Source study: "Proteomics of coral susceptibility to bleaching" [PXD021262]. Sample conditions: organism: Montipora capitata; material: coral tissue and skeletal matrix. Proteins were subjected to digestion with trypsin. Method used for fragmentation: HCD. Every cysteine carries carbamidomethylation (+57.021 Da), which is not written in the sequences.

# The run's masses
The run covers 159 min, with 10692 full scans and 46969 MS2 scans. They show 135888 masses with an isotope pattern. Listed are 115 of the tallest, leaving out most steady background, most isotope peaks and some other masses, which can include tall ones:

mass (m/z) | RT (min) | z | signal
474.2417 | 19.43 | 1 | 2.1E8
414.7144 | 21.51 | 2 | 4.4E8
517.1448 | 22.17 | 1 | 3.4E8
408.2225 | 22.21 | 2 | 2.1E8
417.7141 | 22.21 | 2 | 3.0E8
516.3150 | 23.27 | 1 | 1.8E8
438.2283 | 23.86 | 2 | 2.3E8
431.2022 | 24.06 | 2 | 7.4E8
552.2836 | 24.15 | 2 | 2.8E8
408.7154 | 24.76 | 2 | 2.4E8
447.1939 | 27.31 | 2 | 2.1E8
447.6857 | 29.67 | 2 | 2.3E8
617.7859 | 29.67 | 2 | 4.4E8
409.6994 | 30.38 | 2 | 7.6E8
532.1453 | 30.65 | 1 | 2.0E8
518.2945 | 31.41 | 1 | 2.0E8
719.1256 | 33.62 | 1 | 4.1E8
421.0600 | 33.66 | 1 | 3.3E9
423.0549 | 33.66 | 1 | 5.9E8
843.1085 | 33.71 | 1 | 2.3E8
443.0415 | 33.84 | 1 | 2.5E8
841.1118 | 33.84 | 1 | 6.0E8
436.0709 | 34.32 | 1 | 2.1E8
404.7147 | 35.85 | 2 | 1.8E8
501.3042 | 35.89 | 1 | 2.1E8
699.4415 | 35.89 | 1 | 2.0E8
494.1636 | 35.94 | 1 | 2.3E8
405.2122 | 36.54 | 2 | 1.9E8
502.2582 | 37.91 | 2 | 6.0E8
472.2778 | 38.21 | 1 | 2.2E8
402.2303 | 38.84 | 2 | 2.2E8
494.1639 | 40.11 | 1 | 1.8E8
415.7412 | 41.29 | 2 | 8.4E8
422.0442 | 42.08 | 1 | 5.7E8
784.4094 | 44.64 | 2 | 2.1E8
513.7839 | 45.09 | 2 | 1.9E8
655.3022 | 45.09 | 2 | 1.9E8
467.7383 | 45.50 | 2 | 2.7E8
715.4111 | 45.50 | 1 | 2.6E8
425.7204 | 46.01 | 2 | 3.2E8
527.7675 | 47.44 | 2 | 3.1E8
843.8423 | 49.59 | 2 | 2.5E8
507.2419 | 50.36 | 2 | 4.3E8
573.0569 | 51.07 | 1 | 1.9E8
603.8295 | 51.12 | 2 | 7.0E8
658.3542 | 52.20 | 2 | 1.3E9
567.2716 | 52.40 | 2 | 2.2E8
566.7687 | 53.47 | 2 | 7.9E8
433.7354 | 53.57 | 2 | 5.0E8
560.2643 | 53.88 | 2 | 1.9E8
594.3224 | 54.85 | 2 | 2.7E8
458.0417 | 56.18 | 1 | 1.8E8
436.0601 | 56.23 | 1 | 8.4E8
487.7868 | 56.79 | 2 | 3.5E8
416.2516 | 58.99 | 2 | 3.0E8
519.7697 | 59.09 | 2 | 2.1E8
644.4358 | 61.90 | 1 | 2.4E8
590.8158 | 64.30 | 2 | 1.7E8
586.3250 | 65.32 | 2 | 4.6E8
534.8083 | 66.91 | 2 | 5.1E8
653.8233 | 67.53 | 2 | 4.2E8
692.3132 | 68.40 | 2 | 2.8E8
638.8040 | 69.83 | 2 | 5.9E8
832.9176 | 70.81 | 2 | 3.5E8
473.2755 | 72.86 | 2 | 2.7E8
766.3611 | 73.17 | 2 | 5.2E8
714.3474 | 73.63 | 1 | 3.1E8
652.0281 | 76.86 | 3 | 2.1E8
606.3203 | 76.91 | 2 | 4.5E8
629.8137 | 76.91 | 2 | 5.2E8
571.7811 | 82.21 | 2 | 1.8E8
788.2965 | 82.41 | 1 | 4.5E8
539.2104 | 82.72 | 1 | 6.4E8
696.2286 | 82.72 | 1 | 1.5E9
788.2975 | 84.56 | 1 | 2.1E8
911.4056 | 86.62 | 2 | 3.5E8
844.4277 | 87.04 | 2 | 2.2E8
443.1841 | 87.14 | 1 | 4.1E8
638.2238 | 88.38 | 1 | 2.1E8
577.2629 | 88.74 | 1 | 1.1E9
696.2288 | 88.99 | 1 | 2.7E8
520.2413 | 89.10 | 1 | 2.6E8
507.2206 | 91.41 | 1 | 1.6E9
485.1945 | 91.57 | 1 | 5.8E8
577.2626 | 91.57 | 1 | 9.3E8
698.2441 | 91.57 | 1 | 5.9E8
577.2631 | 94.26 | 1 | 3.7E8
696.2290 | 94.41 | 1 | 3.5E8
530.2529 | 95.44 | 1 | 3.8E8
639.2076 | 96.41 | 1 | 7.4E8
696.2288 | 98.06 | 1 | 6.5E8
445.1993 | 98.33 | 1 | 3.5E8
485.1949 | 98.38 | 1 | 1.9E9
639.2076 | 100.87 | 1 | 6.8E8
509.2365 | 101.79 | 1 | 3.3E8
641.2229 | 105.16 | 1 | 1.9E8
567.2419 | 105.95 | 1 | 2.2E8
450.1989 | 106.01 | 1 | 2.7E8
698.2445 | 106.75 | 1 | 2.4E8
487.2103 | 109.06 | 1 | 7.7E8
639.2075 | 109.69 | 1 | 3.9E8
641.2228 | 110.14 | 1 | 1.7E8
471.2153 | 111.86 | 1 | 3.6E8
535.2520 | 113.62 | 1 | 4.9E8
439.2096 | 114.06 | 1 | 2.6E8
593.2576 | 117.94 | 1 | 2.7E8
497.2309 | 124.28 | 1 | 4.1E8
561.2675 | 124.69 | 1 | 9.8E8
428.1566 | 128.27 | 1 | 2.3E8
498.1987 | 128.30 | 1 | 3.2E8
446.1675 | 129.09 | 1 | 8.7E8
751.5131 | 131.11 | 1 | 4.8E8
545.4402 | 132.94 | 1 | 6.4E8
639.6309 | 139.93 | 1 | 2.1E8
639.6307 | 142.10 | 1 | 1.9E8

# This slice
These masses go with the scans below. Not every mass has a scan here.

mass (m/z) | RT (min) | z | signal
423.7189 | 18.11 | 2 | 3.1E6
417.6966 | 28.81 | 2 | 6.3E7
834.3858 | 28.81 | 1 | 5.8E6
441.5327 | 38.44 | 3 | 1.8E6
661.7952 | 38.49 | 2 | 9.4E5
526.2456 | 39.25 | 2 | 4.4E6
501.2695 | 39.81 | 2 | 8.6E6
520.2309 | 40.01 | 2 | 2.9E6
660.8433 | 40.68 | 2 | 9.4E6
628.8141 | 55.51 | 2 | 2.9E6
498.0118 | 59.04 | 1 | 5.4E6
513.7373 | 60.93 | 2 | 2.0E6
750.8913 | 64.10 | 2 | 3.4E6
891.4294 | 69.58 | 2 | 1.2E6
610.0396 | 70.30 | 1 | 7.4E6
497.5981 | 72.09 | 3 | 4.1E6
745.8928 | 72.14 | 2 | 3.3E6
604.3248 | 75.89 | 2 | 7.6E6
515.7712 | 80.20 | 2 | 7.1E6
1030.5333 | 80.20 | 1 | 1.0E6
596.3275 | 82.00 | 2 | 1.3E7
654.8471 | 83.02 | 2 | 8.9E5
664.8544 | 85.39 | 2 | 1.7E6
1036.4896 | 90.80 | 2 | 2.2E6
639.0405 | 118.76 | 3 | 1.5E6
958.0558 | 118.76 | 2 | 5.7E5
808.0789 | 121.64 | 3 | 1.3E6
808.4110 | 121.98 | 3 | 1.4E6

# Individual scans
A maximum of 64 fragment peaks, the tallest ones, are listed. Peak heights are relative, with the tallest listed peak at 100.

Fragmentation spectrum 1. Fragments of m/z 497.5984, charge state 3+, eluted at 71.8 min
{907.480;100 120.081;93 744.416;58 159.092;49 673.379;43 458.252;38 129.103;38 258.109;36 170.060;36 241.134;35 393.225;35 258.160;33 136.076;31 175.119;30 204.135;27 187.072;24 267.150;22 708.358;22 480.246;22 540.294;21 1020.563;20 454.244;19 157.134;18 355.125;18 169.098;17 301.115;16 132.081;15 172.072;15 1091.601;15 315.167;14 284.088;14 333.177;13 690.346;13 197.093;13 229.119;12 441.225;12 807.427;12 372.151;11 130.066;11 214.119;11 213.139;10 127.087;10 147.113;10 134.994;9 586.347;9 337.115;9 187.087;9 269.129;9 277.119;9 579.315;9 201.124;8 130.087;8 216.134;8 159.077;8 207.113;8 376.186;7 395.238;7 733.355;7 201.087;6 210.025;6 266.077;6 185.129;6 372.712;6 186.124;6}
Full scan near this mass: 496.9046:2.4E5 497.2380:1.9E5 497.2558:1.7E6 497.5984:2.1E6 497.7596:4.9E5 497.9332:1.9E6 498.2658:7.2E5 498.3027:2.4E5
Interpretation: VNGEAIYASKPWR, 99%
Labelled peaks: {"imm. Y": 136.08, "imm. W": 159.09, "y1": 175.12, "a2": 186.12, "b2-17": 197.09, "b2": 214.12, "GEA internal": 258.11, "NGE internal": 301.12, "NGEA internal": 372.15, "y6(2+)": 372.71, "y3-17": 441.23, "y7(2+)": 454.24, "y3": 458.25, "y4": 586.35, "y5": 673.38, "y6": 744.42, "y7": 907.48, "y8": 1020.56, "y9": 1091.60}

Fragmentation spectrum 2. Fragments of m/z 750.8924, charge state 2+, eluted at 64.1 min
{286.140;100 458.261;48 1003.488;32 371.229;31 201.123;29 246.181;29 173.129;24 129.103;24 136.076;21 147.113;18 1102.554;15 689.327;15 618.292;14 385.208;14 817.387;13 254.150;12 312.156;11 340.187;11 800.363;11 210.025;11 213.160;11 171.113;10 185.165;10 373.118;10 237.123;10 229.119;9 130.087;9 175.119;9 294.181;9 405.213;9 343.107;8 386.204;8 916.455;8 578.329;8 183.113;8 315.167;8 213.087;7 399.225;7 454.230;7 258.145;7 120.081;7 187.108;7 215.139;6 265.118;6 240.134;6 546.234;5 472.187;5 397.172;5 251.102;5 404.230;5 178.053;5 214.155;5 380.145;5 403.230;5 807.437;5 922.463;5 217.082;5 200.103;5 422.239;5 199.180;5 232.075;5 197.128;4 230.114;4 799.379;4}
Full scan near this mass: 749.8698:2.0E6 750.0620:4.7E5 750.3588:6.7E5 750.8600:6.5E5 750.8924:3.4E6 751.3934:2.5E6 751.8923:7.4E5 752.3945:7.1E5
Interpretation: LGDIVSVQACPDVK, 99%
Labelled peaks: {"y1-18": 129.10, "y1-17": 130.09, "y1": 147.11, "b2": 171.11, "IV-28 internal": 185.17, "VS internal": 187.11, "QA internal": 200.10, "DI-28 internal": 201.12, "PD internal": 213.09, "IV internal": 213.16, "DI internal": 229.12, "AC internal": 232.08, "y2": 246.18, "a3": 258.15, "b3": 286.14, "PDV internal": 312.16, "SVQ internal": 315.17, "a4": 371.23, "CPD internal": 373.12, "GDIV internal": 385.21, "SVQA internal": 386.20, "b4": 399.23, "y4": 458.26, "CPDV internal": 472.19, "y5": 618.29, "y6": 689.33, "y7-18": 799.38, "y7-17": 800.36, "y7": 817.39, "y8": 916.46, "y9": 1003.49, "y10": 1102.55}

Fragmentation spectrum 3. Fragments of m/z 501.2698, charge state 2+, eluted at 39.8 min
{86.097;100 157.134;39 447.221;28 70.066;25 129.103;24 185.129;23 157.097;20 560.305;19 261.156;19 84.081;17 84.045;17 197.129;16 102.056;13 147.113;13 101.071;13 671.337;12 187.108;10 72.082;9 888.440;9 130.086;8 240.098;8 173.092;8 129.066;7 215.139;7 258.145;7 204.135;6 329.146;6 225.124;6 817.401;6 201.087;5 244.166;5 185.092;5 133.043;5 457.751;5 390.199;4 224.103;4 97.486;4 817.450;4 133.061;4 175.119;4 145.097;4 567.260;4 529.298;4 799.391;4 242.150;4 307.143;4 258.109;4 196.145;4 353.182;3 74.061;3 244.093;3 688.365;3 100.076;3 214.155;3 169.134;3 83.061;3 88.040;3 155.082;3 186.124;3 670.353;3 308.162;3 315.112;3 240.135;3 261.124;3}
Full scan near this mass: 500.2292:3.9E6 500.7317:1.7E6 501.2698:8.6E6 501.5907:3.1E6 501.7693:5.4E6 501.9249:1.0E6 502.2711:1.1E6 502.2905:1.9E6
Interpretation: LAEQLGEGGK, 99%
Labelled peaks: {"imm. E-18": 84.05, "imm. K-17": 84.08, "imm. L/I": 86.10, "imm. Q": 101.07, "imm. E": 102.06, "y1-18": 129.10, "y1-17": 130.09, "y1": 147.11, "a2": 157.13, "AE-28 internal": 173.09, "b2": 185.13, "y2-18": 186.12, "y2-17": 187.11, "AE internal": 201.09, "y2": 204.14, "QL-28 internal": 214.16, "EQ-18 internal": 240.10, "QL internal": 242.15, "GEG internal": 244.09, "EQ internal": 258.11, "y3": 261.16, "AEQ internal": 329.15, "y4": 390.20, "y5": 447.22, "y6": 560.31, "y7-18": 670.35, "y7-17": 671.34, "y7": 688.37, "y8-18": 799.39, "y8": 817.40, "y9": 888.44}

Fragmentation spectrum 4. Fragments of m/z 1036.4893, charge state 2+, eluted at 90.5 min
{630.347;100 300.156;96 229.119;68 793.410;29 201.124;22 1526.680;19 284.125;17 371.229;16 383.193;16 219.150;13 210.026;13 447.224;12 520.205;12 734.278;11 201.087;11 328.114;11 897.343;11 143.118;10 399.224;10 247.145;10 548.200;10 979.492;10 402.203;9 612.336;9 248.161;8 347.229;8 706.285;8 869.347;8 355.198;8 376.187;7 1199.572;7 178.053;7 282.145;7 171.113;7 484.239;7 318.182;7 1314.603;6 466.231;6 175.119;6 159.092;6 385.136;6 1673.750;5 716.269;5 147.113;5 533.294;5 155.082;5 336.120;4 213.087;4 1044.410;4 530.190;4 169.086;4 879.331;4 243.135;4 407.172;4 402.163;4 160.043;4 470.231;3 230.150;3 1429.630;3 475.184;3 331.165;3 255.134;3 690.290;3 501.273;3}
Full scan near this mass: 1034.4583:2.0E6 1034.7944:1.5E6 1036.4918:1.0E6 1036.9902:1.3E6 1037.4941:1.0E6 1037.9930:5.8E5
Interpretation: VEAVFPDDGYWYPGEVTK, 99%
Labelled peaks: {"AV-28 internal": 143.12, "y1": 147.11, "PG internal": 155.08, "imm. W": 159.09, "AV internal": 171.11, "EA internal": 201.09, "a2": 201.12, "PD internal": 213.09, "VF-28 internal": 219.15, "b2": 229.12, "y2-18": 230.15, "VF internal": 247.15, "y2": 248.16, "b3-18": 282.15, "PGE internal": 284.13, "b3": 300.16, "AVF internal": 318.18, "PDD internal": 328.11, "DGY internal": 336.12, "y3": 347.23, "a4": 371.23, "PGEV internal": 383.19, "PDDG internal": 385.14, "b4": 399.22, "GYW internal": 407.17, "EAVF internal": 447.22, "FPDD internal": 475.18, "PGEVT internal": 484.24, "y5": 533.29, "PDDGY internal": 548.20, "y6-18": 612.34, "y6": 630.35, "PDDGYW internal": 734.28, "y7": 793.41, "y8": 979.49, "y10": 1199.57, "y11": 1314.60, "y12": 1429.63, "y13": 1526.68, "y14": 1673.75}

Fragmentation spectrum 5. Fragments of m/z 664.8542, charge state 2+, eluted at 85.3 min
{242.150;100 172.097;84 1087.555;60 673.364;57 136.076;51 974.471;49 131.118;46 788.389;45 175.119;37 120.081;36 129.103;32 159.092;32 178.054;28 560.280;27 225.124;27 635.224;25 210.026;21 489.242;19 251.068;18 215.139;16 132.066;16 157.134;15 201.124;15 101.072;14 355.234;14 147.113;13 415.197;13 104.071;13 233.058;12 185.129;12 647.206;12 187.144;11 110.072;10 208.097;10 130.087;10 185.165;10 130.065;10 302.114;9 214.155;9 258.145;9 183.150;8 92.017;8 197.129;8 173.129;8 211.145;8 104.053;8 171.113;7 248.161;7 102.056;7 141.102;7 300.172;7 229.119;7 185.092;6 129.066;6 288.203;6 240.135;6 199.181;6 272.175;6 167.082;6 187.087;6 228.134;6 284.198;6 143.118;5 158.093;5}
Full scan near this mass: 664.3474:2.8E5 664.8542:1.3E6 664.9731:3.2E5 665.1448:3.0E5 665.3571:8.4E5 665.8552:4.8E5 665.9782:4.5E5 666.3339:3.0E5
Interpretation: LQIWDIAGQER, 50% or LQLWDIAGQER, 50%
Labelled peaks for the first candidate: {"imm. Q": 101.07, "imm. E": 102.06, "AG internal": 129.07, "IA-28 internal": 157.13, "y1-17": 158.09, "imm. W": 159.09, "y1": 175.12, "IA internal": 185.13, "DI-28 internal": 201.12, "a2": 214.16, "b2-17": 225.12, "DI internal": 229.12, "b2": 242.15, "IW-28 internal": 272.18, "IW internal": 300.17, "WD internal": 302.11, "b3": 355.23, "y3-17": 415.20, "y4": 489.24, "y5": 560.28, "y6": 673.36, "y7": 788.39, "y8": 974.47, "y9": 1087.56}

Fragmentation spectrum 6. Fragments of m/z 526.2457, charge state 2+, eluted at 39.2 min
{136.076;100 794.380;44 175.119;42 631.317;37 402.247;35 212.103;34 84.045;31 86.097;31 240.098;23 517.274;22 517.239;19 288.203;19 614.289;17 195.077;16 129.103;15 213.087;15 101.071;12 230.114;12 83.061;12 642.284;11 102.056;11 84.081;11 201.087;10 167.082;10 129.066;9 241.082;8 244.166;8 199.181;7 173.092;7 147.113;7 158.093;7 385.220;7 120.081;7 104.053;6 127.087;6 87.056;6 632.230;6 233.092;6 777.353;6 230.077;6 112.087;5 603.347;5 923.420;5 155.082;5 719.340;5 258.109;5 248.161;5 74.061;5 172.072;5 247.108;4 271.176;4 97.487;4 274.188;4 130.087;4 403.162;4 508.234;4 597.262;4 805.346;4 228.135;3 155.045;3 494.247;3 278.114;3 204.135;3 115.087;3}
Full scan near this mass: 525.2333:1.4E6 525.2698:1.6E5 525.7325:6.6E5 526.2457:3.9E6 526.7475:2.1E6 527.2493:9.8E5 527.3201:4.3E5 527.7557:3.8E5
Interpretation: QEYNDNLR, 99%
Labelled peaks: {"imm. E-18": 84.05, "imm. L/I": 86.10, "imm. N": 87.06, "a1": 101.07, "imm. E": 102.06, "imm. R-17": 112.09, "imm. Y": 136.08, "y1-17": 158.09, "y1": 175.12, "NL internal": 228.14, "ND internal": 230.08, "a2": 230.11, "b2-18": 240.10, "b2-17": 241.08, "b2": 258.11, "y2-17": 271.18, "YN internal": 278.11, "y2": 288.20, "y3-17": 385.22, "y3": 402.25, "b3-18": 403.16, "prec-18(2+)": 517.24, "y4": 517.27, "y5-17": 614.29, "y5": 631.32, "b5-18": 632.23, "y6-17": 777.35, "y6": 794.38, "y7": 923.42}

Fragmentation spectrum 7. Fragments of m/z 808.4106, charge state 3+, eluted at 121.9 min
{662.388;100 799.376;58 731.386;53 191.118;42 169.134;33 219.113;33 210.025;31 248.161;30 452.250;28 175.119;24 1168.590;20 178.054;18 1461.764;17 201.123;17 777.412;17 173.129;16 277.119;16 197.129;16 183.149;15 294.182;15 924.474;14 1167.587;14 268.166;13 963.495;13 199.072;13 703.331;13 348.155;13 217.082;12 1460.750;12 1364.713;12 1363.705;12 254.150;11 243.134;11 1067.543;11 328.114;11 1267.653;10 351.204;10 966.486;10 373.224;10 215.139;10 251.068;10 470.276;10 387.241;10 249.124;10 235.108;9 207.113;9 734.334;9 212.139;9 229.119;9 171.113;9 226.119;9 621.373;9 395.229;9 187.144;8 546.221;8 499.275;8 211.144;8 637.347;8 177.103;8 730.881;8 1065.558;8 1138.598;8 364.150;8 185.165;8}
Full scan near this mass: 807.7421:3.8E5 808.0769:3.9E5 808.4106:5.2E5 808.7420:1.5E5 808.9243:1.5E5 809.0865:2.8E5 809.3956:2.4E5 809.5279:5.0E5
Interpretation: AFESELGVQPPVGFWDPLGFTK with an M+2 precursor, 85% or AFESELGVQ[Deamidated]PPVGFWDPLGFTK with an M+1 precursor, 5% or AFENELGVQAPVGFWDPLGFTK with an M+1 precursor, 5%
Labelled peaks for the first candidate: {"a2": 191.12, "b2": 219.11, "y2": 248.16, "PVG internal": 254.15, "PLG internal": 268.17, "PPV internal": 294.18, "b3": 348.16, "PPVG internal": 351.20, "FES internal": 364.15, "y3": 395.23, "y4": 452.25, "b5-18": 546.22, "y6": 662.39, "y13(2+)": 730.88, "y13(2+) iso1": 731.39, "b7": 734.33, "y7": 777.41, "y8": 963.50, "y10": 1167.59, "y10 iso1": 1168.59, "y12": 1363.71, "y12 iso1": 1364.71, "y13": 1460.75, "y13 iso1": 1461.76}

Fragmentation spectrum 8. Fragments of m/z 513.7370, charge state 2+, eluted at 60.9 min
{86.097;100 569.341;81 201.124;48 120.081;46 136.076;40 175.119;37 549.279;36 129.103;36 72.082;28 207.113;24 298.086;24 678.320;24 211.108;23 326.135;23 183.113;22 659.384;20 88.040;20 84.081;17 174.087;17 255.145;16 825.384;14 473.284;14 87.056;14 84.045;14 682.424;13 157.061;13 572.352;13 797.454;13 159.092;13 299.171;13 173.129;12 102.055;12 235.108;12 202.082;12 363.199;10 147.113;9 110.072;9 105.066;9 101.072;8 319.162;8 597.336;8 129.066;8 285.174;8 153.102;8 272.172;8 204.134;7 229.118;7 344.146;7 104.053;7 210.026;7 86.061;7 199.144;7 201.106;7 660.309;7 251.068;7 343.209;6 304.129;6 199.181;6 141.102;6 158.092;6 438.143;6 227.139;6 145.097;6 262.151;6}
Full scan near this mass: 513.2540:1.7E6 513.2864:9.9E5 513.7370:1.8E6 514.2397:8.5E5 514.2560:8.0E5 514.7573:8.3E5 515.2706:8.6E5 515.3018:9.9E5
Interpretation: NSFEWSTR, 99%
Labelled peaks: {"imm. E-18": 84.05, "a1": 87.06, "imm. E": 102.06, "imm. F": 120.08, "y1-17": 158.09, "imm. W": 159.09, "a2": 174.09, "y1": 175.12, "b2": 202.08, "y3": 363.20, "y4": 549.28, "y5-18": 660.31, "y5": 678.32, "y6": 825.38}

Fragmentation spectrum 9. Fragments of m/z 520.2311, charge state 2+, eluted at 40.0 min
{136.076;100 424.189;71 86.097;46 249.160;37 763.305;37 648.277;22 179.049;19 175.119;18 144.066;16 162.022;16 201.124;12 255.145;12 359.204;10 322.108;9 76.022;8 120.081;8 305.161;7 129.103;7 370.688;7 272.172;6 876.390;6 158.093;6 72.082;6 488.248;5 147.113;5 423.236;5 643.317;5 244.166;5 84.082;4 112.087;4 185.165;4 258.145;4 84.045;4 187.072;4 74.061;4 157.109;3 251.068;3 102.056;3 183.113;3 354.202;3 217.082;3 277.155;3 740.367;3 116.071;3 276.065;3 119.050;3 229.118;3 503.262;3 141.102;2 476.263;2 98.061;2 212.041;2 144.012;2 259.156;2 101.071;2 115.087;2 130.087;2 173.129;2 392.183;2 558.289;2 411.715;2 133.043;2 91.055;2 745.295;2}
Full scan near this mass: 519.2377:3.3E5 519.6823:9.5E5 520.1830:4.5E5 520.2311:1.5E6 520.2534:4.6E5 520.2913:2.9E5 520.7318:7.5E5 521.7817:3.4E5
Interpretation: YLDCESPR, 99%
Labelled peaks: {"imm. E-18": 84.05, "imm. L/I": 86.10, "imm. E": 102.06, "imm. R-17": 112.09, "imm. C(cam)": 133.04, "imm. Y": 136.08, "y1-18": 157.11, "y1-17": 158.09, "y1": 175.12, "LD-28 internal": 201.12, "ES internal": 217.08, "LD internal": 229.12, "a2": 249.16, "y2-17": 255.15, "y2": 272.17, "DC internal": 276.07, "b2": 277.16, "y3": 359.20, "b3": 392.18, "y4": 488.25, "y5": 648.28, "y6-18": 745.30, "y6": 763.31, "y7": 876.39}

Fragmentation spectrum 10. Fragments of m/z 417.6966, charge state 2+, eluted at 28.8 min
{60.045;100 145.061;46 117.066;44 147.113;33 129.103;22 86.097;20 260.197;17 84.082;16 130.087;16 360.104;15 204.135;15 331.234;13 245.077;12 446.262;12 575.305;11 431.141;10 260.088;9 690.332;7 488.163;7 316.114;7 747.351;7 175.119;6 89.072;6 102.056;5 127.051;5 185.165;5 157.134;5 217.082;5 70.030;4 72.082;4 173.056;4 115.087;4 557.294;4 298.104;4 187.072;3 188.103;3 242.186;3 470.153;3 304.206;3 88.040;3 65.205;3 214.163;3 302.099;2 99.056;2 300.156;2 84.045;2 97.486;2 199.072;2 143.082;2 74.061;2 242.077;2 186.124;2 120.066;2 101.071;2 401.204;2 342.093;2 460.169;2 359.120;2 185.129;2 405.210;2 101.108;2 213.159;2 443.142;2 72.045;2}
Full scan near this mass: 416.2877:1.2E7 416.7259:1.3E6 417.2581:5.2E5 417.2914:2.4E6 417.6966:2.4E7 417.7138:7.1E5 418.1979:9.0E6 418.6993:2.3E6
Interpretation: SGDEDALK, 99%
Labelled peaks: {"a1": 60.05, "imm. E-18": 84.05, "imm. K-17": 84.08, "imm. L/I": 86.10, "imm. D": 88.04, "imm. K": 101.11, "imm. E": 102.06, "a2": 117.07, "b2-18": 127.05, "y1-18": 129.10, "y1-17": 130.09, "b2": 145.06, "y1": 147.11, "AL-28 internal": 157.13, "GD internal": 173.06, "AL internal": 185.13, "DA internal": 187.07, "DE-28 internal": 217.08, "b3-18": 242.08, "y2-18": 242.19, "DE internal": 245.08, "b3": 260.09, "y2": 260.20, "EDA-18 internal": 298.10, "DAL internal": 300.16, "GDE internal": 302.10, "EDA internal": 316.11, "y3": 331.23, "DED-18 internal": 342.09, "DED internal": 360.10, "DEDA internal": 431.14, "y4": 446.26, "y5-18": 557.29, "y5": 575.31, "y6": 690.33, "y7": 747.35}

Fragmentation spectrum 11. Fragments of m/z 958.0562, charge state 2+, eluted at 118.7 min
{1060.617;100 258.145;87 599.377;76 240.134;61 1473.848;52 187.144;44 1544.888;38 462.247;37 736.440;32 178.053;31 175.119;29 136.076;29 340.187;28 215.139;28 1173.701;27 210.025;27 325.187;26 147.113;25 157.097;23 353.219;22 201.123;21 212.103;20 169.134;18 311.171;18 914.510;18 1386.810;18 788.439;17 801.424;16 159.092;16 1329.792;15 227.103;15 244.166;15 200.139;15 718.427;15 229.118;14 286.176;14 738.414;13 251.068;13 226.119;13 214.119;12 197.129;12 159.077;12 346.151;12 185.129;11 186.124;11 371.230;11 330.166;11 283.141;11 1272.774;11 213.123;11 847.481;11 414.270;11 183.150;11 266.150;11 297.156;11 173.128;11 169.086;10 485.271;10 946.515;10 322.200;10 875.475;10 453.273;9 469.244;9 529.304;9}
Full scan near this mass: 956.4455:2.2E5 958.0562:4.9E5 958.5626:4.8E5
Interpretation: GVTIASGGVLPNIHPELLK, 99%
Labelled peaks: {"y1": 147.11, "b2": 157.10, "AS internal": 159.08, "VT-28 internal": 173.13, "IA internal": 185.13, "TI-28 internal": 187.14, "TI-18 internal": 197.13, "VT internal": 201.12, "PN internal": 212.10, "GGV internal": 214.12, "TI internal": 215.14, "PE internal": 227.10, "b3-18": 240.13, "b3": 258.15, "TIA internal": 286.18, "LPN internal": 325.19, "PEL internal": 340.19, "b4-18": 353.22, "b4": 371.23, "PELL internal": 453.27, "PNIH internal": 462.25, "b6": 529.30, "y5": 599.38, "y6-18": 718.43, "y6": 736.44, "y9": 1060.62, "y10": 1173.70, "y11": 1272.77, "y12": 1329.79, "y13": 1386.81, "y14": 1473.85, "y15": 1544.89}

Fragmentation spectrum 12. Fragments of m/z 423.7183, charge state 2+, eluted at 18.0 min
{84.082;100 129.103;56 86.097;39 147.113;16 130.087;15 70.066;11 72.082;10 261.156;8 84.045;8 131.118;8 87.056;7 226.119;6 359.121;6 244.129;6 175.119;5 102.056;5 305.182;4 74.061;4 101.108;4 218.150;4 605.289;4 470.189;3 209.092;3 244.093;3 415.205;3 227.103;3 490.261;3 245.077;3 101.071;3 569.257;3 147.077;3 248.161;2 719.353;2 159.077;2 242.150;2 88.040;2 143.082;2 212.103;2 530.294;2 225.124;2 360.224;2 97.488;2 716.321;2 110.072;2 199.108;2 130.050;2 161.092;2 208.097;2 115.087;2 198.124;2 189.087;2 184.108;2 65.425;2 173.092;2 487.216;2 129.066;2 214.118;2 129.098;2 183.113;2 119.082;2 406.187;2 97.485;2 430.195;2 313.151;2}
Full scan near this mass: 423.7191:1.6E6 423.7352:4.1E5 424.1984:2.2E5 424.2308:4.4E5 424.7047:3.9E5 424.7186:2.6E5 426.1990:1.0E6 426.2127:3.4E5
Interpretation: KDENVNK, 90%
Labelled peaks: {"imm. V": 72.08, "imm. E-18": 84.05, "imm. K-17": 84.08, "imm. N": 87.06, "imm. D": 88.04, "a1": 101.11, "imm. E": 102.06, "y1-18": 129.10, "y1-17": 130.09, "y1": 147.11, "b2-18": 226.12, "b2-17": 227.10, "b2": 244.13, "y2": 261.16, "y3": 360.22, "prec-17(2+)": 415.21, "b4-17": 470.19, "b4": 487.22, "b5-17": 569.26}

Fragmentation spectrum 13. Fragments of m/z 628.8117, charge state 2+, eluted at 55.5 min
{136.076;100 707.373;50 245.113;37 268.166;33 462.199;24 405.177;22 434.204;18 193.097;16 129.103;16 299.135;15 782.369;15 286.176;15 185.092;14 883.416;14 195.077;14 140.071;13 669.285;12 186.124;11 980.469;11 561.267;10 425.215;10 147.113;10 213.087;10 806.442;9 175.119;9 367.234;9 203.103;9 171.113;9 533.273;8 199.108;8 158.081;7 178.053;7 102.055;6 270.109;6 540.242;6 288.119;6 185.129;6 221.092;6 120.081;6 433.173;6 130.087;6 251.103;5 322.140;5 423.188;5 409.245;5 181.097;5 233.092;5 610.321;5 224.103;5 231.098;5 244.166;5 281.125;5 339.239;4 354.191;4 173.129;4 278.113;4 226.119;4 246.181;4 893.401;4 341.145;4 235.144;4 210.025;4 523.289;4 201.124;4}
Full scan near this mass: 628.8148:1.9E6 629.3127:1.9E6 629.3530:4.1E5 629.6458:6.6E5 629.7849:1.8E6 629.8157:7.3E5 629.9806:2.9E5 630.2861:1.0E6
Interpretation: ETGYVPSNYVK, 99%
Labelled peaks: {"a1": 102.06, "y1-18": 129.10, "y1-17": 130.09, "imm. Y": 136.08, "y1": 147.11, "a2": 203.10, "b2-18": 213.09, "b2": 231.10, "y2": 246.18, "b3-18": 270.11, "PSN-18 internal": 281.13, "b3": 288.12, "PSN internal": 299.14, "TGY internal": 322.14, "y6(2+)": 354.19, "y3": 409.25, "b4-18": 433.17, "PSNY internal": 462.20, "y4": 523.29, "PSNYV internal": 561.27, "y5": 610.32, "y6": 707.37, "y7": 806.44}

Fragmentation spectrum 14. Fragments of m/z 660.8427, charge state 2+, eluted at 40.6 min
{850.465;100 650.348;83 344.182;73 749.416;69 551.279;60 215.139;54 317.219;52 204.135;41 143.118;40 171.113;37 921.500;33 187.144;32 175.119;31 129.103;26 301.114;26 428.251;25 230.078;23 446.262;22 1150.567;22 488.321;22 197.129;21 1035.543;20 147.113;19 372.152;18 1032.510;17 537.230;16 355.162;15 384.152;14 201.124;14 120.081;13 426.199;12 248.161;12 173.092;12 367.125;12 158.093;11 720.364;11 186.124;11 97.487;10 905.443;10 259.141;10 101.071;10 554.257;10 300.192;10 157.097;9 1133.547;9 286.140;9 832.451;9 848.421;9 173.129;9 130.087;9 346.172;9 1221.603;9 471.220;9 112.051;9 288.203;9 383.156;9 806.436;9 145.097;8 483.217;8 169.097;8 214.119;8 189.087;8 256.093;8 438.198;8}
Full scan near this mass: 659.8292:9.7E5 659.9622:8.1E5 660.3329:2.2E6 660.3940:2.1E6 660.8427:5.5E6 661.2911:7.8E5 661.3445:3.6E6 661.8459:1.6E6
Interpretation: VADNATVVSTSTR, 99%
Labelled peaks: {"a2": 143.12, "AT-28 internal": 145.10, "y1-17": 158.09, "b2": 171.11, "AT internal": 173.09, "TV-28 internal": 173.13, "y1": 175.12, "ST internal": 189.09, "TV internal": 201.12, "DN internal": 230.08, "y2-17": 259.14, "b3": 286.14, "TVV internal": 300.19, "ADN internal": 301.11, "y3-17": 346.17, "ADNA internal": 372.15, "b4-17": 383.16, "b5": 471.22, "y5": 551.28, "b6-18": 554.26, "y6": 650.35, "y7": 749.42, "y8-18": 832.45, "y8": 850.47, "y9": 921.50, "y10": 1035.54, "y11-17": 1133.55, "y11": 1150.57, "y12": 1221.60}

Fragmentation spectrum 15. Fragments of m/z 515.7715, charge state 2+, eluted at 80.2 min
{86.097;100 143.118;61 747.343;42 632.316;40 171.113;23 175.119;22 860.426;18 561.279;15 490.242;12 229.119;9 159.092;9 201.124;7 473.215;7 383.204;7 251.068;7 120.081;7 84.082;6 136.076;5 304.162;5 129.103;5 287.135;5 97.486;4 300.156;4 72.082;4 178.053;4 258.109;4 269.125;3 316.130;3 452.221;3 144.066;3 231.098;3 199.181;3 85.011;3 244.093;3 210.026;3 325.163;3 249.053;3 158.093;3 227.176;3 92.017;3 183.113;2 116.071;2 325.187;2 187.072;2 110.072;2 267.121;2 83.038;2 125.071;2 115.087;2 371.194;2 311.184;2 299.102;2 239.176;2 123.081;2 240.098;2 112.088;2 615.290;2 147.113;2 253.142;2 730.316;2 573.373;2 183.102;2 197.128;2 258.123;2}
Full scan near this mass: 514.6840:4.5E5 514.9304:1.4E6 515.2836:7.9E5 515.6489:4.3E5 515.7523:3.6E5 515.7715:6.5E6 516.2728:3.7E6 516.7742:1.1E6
Interpretation: GLLDAAWER, 99%
Labelled peaks: {"imm. L/I": 86.10, "imm. R-17": 112.09, "a2": 143.12, "y1-17": 158.09, "imm. W": 159.09, "b2": 171.11, "y1": 175.12, "DA internal": 187.07, "LL-28 internal": 199.18, "LD-28 internal": 201.12, "LL internal": 227.18, "LD internal": 229.12, "DAA internal": 258.11, "AW internal": 258.12, "y2-17": 287.14, "LDA internal": 300.16, "y2": 304.16, "WE internal": 316.13, "LDAA internal": 371.19, "y3-17": 473.22, "y3": 490.24, "y4": 561.28, "y5-17": 615.29, "y5": 632.32, "y6-17": 730.32, "y6": 747.34, "y7": 860.43}

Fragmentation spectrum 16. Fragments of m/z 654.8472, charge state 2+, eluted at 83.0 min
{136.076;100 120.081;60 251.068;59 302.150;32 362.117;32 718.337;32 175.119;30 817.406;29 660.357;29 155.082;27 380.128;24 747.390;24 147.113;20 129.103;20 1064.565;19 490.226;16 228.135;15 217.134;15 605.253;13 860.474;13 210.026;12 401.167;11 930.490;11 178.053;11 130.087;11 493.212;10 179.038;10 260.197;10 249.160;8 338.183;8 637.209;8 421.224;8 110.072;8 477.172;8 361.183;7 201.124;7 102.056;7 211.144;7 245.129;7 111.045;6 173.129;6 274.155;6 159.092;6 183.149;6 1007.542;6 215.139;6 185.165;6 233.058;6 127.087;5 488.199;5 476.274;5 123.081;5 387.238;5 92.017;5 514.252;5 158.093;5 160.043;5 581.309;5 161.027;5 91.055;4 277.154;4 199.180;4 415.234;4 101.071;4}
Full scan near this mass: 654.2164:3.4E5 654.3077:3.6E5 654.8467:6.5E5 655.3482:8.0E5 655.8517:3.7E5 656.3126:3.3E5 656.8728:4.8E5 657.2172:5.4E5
Interpretation: FPGFLSPSSEIK, 99%
Labelled peaks: {"imm. E": 102.06, "imm. F": 120.08, "y1-18": 129.10, "y1-17": 130.09, "y1": 147.11, "a2": 217.13, "b2": 245.13, "y2": 260.20, "a3": 274.16, "b3": 302.15, "PSSE internal": 401.17, "PGFL internal": 415.23, "y4": 476.27, "PSSEI internal": 514.25, "y11(2+)": 581.31, "y6": 660.36, "y7": 747.39, "y8": 860.47, "y9": 1007.54, "y10": 1064.57}

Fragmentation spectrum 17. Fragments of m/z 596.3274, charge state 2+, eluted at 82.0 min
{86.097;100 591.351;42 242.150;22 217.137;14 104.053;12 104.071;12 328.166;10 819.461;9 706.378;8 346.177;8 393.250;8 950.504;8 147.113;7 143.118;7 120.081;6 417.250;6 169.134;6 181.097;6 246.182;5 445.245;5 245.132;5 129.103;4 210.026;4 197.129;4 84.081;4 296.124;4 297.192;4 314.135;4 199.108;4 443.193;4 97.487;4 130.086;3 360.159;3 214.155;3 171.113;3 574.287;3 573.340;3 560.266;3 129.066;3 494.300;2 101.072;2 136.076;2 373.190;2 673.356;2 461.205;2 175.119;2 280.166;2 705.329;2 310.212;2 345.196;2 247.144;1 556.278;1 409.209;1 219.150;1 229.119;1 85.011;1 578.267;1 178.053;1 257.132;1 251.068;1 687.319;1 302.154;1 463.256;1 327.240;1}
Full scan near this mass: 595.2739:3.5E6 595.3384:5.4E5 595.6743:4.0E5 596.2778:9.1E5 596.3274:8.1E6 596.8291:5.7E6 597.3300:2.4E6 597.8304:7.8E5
Interpretation: AGIMLDPTFVK, 99%
Labelled peaks: {"imm. K-17": 84.08, "imm. L/I": 86.10, "a2": 101.07, "imm. M": 104.05, "imm. F": 120.08, "b2": 129.07, "y1-18": 129.10, "y1-17": 130.09, "GI-28 internal": 143.12, "y1": 147.11, "GI internal": 171.11, "PT-18 internal": 181.10, "PT internal": 199.11, "a3": 214.16, "IM-28 internal": 217.14, "FV-28 internal": 219.15, "LD internal": 229.12, "b3": 242.15, "IM internal": 245.13, "y2": 246.18, "FV internal": 247.14, "DPT-18 internal": 296.12, "GIM internal": 302.15, "DPT internal": 314.14, "PTF-18 internal": 328.17, "a4": 345.20, "PTF internal": 346.18, "MLD internal": 360.16, "b4": 373.19, "y3": 393.25, "PTFV internal": 445.25, "DPTF internal": 461.21, "y4": 494.30, "y5-18": 573.34, "y5": 591.35, "y6": 706.38, "y7": 819.46, "y8": 950.50}

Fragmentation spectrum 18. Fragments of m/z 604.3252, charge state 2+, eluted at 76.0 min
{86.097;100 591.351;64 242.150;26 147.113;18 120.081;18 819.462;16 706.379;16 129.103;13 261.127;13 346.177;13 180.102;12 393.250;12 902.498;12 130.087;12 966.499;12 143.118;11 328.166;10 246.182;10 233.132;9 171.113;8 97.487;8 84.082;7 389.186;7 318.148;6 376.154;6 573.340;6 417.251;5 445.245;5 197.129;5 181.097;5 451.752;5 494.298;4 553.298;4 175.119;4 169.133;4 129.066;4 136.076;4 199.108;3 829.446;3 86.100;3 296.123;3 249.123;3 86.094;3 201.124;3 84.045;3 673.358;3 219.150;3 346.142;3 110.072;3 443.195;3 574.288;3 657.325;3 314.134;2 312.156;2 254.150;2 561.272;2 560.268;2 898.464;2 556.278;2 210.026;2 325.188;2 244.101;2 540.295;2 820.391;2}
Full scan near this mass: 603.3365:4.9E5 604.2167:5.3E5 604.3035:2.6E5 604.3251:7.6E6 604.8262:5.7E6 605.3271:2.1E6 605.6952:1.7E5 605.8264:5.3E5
Compared with scan 17, this peptide measures about 16.00 Da heavier. Shared peaks include scan 17's b3, y1, y2, y3, y4, y5, y6 and y7. Moved by the same mass: scan 17's b4 to 389.19, y8 to 966.50.
Interpretation: AGIM[Oxidation]LDPTFVK, 99%
Labelled peaks: {"imm. K-17": 84.08, "imm. L/I": 86.10, "imm. F": 120.08, "b2": 129.07, "y1-18": 129.10, "y1-17": 130.09, "GI-28 internal": 143.12, "y1": 147.11, "GI internal": 171.11, "PT-18 internal": 181.10, "PT internal": 199.11, "IM[Oxidation]-28 internal": 233.13, "b3": 242.15, "y2": 246.18, "TF internal": 249.12, "IM[Oxidation] internal": 261.13, "DPT-18 internal": 296.12, "DPT internal": 314.13, "GIM[Oxidation] internal": 318.15, "b4-64": 325.19, "PTF-18 internal": 328.17, "PTF internal": 346.18, "M[Oxidation]LD internal": 376.15, "b4": 389.19, "y3": 393.25, "PTFV internal": 445.25, "y4": 494.30, "y9(2+)": 540.30, "b6-64": 553.30, "y5-18": 573.34, "y5": 591.35, "y6": 706.38, "y7": 819.46, "b9-64": 898.46, "y8-64": 902.50, "y8": 966.50}

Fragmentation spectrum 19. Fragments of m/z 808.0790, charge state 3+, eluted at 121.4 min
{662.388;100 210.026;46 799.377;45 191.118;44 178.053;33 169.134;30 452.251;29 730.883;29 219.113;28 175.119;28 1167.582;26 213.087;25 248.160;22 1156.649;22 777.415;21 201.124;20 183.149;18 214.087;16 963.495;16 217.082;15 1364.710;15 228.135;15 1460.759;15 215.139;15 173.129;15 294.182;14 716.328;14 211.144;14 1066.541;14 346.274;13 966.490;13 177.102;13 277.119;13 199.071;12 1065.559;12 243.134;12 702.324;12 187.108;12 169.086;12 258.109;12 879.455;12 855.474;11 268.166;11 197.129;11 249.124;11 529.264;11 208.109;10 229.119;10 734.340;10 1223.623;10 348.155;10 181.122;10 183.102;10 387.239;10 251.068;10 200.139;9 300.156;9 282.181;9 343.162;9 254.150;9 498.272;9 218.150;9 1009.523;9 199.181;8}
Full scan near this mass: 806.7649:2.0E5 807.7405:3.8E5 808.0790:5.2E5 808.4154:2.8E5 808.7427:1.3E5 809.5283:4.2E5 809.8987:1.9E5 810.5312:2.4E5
Interpretation: AFESELGVQPPVGFWDPLGFTK with an M+1 precursor, 75% or AFENELGVQAPVGFWDPLGFTK, 15%
Labelled peaks for the first candidate: {"a2": 191.12, "b2": 219.11, "y2": 248.16, "PVG internal": 254.15, "PLG internal": 268.17, "PPV internal": 294.18, "ELG internal": 300.16, "b3": 348.16, "y4": 452.25, "PPVGF internal": 498.27, "y6": 662.39, "PVGFWD internal": 702.32, "b7-18": 716.33, "y13(2+)": 730.88, "b7": 734.34, "y7": 777.42, "y8": 963.50, "y10": 1167.58, "y13": 1460.76}

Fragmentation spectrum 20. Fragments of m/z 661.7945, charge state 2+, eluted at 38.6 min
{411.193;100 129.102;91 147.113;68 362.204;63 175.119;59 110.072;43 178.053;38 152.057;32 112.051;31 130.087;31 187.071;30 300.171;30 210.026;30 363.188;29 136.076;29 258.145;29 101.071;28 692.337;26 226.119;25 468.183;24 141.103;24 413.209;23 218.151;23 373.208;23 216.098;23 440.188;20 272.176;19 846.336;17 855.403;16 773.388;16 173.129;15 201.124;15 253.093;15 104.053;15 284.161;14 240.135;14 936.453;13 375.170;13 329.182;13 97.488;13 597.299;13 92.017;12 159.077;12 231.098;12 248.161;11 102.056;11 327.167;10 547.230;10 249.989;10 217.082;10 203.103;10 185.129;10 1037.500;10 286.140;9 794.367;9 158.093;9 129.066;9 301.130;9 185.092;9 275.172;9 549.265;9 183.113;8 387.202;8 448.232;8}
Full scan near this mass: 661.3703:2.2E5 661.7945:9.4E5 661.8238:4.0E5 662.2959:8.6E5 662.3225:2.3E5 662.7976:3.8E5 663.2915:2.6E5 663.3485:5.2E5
Interpretation: TNDHYSAGMQAK, 99%
Labelled peaks: {"imm. Q": 101.07, "imm. M": 104.05, "imm. H": 110.07, "y1-18": 129.10, "y1-17": 130.09, "imm. Y": 136.08, "y1": 147.11, "y2-17": 201.12, "b2": 216.10, "y2": 218.15, "y3-17": 329.18, "a4": 440.19, "b4": 468.18, "y7": 692.34, "b8": 846.34, "y8": 855.40}

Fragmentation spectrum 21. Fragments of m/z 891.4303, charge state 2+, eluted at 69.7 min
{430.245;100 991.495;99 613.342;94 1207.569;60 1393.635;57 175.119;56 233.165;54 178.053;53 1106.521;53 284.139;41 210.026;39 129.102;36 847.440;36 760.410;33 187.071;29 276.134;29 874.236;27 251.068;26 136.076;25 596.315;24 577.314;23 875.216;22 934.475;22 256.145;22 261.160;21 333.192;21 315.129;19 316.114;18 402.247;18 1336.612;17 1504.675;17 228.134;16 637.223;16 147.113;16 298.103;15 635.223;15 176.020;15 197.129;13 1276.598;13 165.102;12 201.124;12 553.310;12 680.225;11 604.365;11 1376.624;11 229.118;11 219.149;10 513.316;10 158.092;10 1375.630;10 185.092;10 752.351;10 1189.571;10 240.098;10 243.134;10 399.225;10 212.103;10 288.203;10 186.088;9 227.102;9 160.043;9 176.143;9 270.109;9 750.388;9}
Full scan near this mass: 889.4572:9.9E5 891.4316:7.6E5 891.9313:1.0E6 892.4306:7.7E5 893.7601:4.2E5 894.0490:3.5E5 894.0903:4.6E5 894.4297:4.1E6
Interpretation: LFQGETDGSSFPNGGLR, 99%
Labelled peaks: {"y1-17": 158.09, "y1": 175.12, "QG internal": 186.09, "GE internal": 187.07, "PN internal": 212.10, "GGL internal": 228.13, "a2": 233.17, "b2": 261.16, "FQ internal": 276.13, "y2": 288.20, "QGE internal": 315.13, "y4": 402.25, "y6-17": 596.32, "y6": 613.34, "y15-18(2+)": 752.35, "y7": 760.41, "y8": 847.44, "y9": 934.48, "y10": 991.50, "y11": 1106.52, "y12": 1207.57, "y13": 1336.61, "y14-18": 1375.63, "y14-18 iso1": 1376.62, "y14": 1393.64, "y15-17": 1504.68}

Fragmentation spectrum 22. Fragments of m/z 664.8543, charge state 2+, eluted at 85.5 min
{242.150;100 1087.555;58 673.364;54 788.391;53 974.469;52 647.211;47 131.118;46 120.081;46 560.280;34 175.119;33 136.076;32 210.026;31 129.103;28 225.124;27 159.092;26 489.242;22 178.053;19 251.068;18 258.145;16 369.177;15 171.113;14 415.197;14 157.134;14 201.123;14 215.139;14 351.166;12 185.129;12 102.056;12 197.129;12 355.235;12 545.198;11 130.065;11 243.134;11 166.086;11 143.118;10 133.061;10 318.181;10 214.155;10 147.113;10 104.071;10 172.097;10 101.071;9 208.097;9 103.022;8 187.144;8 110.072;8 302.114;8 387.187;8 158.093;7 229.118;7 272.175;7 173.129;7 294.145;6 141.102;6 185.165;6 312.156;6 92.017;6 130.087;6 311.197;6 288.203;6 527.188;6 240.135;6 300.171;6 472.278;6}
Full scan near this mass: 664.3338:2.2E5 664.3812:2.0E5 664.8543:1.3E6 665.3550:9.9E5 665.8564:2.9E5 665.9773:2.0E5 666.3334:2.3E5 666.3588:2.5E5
Interpretation: LQIWDIAGQER, 50% or LQLWDIAGQER, 50%
Labelled peaks for the first candidate: {"imm. Q": 101.07, "imm. E": 102.06, "IA-28 internal": 157.13, "y1-17": 158.09, "imm. W": 159.09, "y1": 175.12, "IA internal": 185.13, "DI-28 internal": 201.12, "a2": 214.16, "b2-17": 225.12, "DI internal": 229.12, "b2": 242.15, "IW-28 internal": 272.18, "IW internal": 300.17, "WD internal": 302.11, "b3": 355.24, "y3-17": 415.20, "y4": 489.24, "y5": 560.28, "y6": 673.36, "y7": 788.39, "y8": 974.47, "y9": 1087.56}

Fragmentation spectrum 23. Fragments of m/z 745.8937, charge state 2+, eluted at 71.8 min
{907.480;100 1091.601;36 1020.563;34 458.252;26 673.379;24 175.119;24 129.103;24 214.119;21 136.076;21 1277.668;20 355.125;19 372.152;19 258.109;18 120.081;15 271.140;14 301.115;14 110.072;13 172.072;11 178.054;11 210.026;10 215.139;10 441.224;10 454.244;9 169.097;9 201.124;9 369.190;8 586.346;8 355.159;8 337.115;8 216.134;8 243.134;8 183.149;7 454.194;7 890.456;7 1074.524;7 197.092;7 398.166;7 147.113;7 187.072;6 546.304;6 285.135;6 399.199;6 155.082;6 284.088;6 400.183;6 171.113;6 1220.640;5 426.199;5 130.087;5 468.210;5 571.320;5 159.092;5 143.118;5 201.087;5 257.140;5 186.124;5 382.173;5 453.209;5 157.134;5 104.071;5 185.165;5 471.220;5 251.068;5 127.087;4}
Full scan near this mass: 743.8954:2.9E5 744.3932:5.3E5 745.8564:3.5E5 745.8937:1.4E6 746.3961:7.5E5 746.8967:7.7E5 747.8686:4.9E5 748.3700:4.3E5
The same neutral mass as scan 1, at another charge and at about the same time. Shared peaks include that scan's y1, y3, y4, y5, y7, y7(2+), y8 and y9.
Interpretation: VNGEAIYASKPWR, 99%
Labelled peaks: {"imm. Y": 136.08, "imm. W": 159.09, "NG internal": 172.07, "y1": 175.12, "a2": 186.12, "GE internal": 187.07, "b2-17": 197.09, "EA internal": 201.09, "b2": 214.12, "SK internal": 216.13, "GEA internal": 258.11, "b3": 271.14, "NGE internal": 301.12, "NGEA internal": 372.15, "b4-18": 382.17, "b4": 400.18, "y3-17": 441.22, "b5-18": 453.21, "b5-17": 454.19, "y7(2+)": 454.24, "y3": 458.25, "b5": 471.22, "y9(2+)": 546.30, "y4": 586.35, "y5": 673.38, "y7-17": 890.46, "y7": 907.48, "y8": 1020.56, "y9": 1091.60, "y10": 1220.64, "y11": 1277.67}

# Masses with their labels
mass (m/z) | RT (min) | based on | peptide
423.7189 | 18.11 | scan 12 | KDENVNK
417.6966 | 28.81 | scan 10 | SGDEDALK
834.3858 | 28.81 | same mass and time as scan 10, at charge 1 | SGDEDALK
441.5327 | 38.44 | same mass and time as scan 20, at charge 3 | TNDHYSAGMQAK
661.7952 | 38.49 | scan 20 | TNDHYSAGMQAK
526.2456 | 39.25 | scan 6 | QEYNDNLR
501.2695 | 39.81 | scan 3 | LAEQLGEGGK
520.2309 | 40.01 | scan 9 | YLDCESPR
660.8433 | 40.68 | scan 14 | VADNATVVSTSTR
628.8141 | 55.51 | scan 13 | ETGYVPSNYVK
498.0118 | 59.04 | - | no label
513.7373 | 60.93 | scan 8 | NSFEWSTR
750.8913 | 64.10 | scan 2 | LGDIVSVQACPDVK
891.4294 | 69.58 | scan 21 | LFQGETDGSSFPNGGLR
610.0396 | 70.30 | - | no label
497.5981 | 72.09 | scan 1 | VNGEAIYASKPWR
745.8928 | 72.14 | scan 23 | VNGEAIYASKPWR
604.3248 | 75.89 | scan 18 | AGIM[Oxidation]LDPTFVK
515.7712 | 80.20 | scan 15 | GLLDAAWER
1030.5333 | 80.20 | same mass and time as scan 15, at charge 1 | GLLDAAWER
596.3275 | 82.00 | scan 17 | AGIMLDPTFVK
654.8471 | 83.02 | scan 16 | FPGFLSPSSEIK
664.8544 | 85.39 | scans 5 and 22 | LQIWDIAGQER (I or L uncertain)
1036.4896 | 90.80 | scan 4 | VEAVFPDDGYWYPGEVTK
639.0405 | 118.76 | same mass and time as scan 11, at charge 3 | GVTIASGGVLPNIHPELLK
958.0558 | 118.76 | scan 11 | GVTIASGGVLPNIHPELLK
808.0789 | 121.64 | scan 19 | AFESELGVQPPVGFWDPLGFTK with an M+1 precursor (uncertain)
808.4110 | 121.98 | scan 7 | AFESELGVQPPVGFWDPLGFTK with an M+2 precursor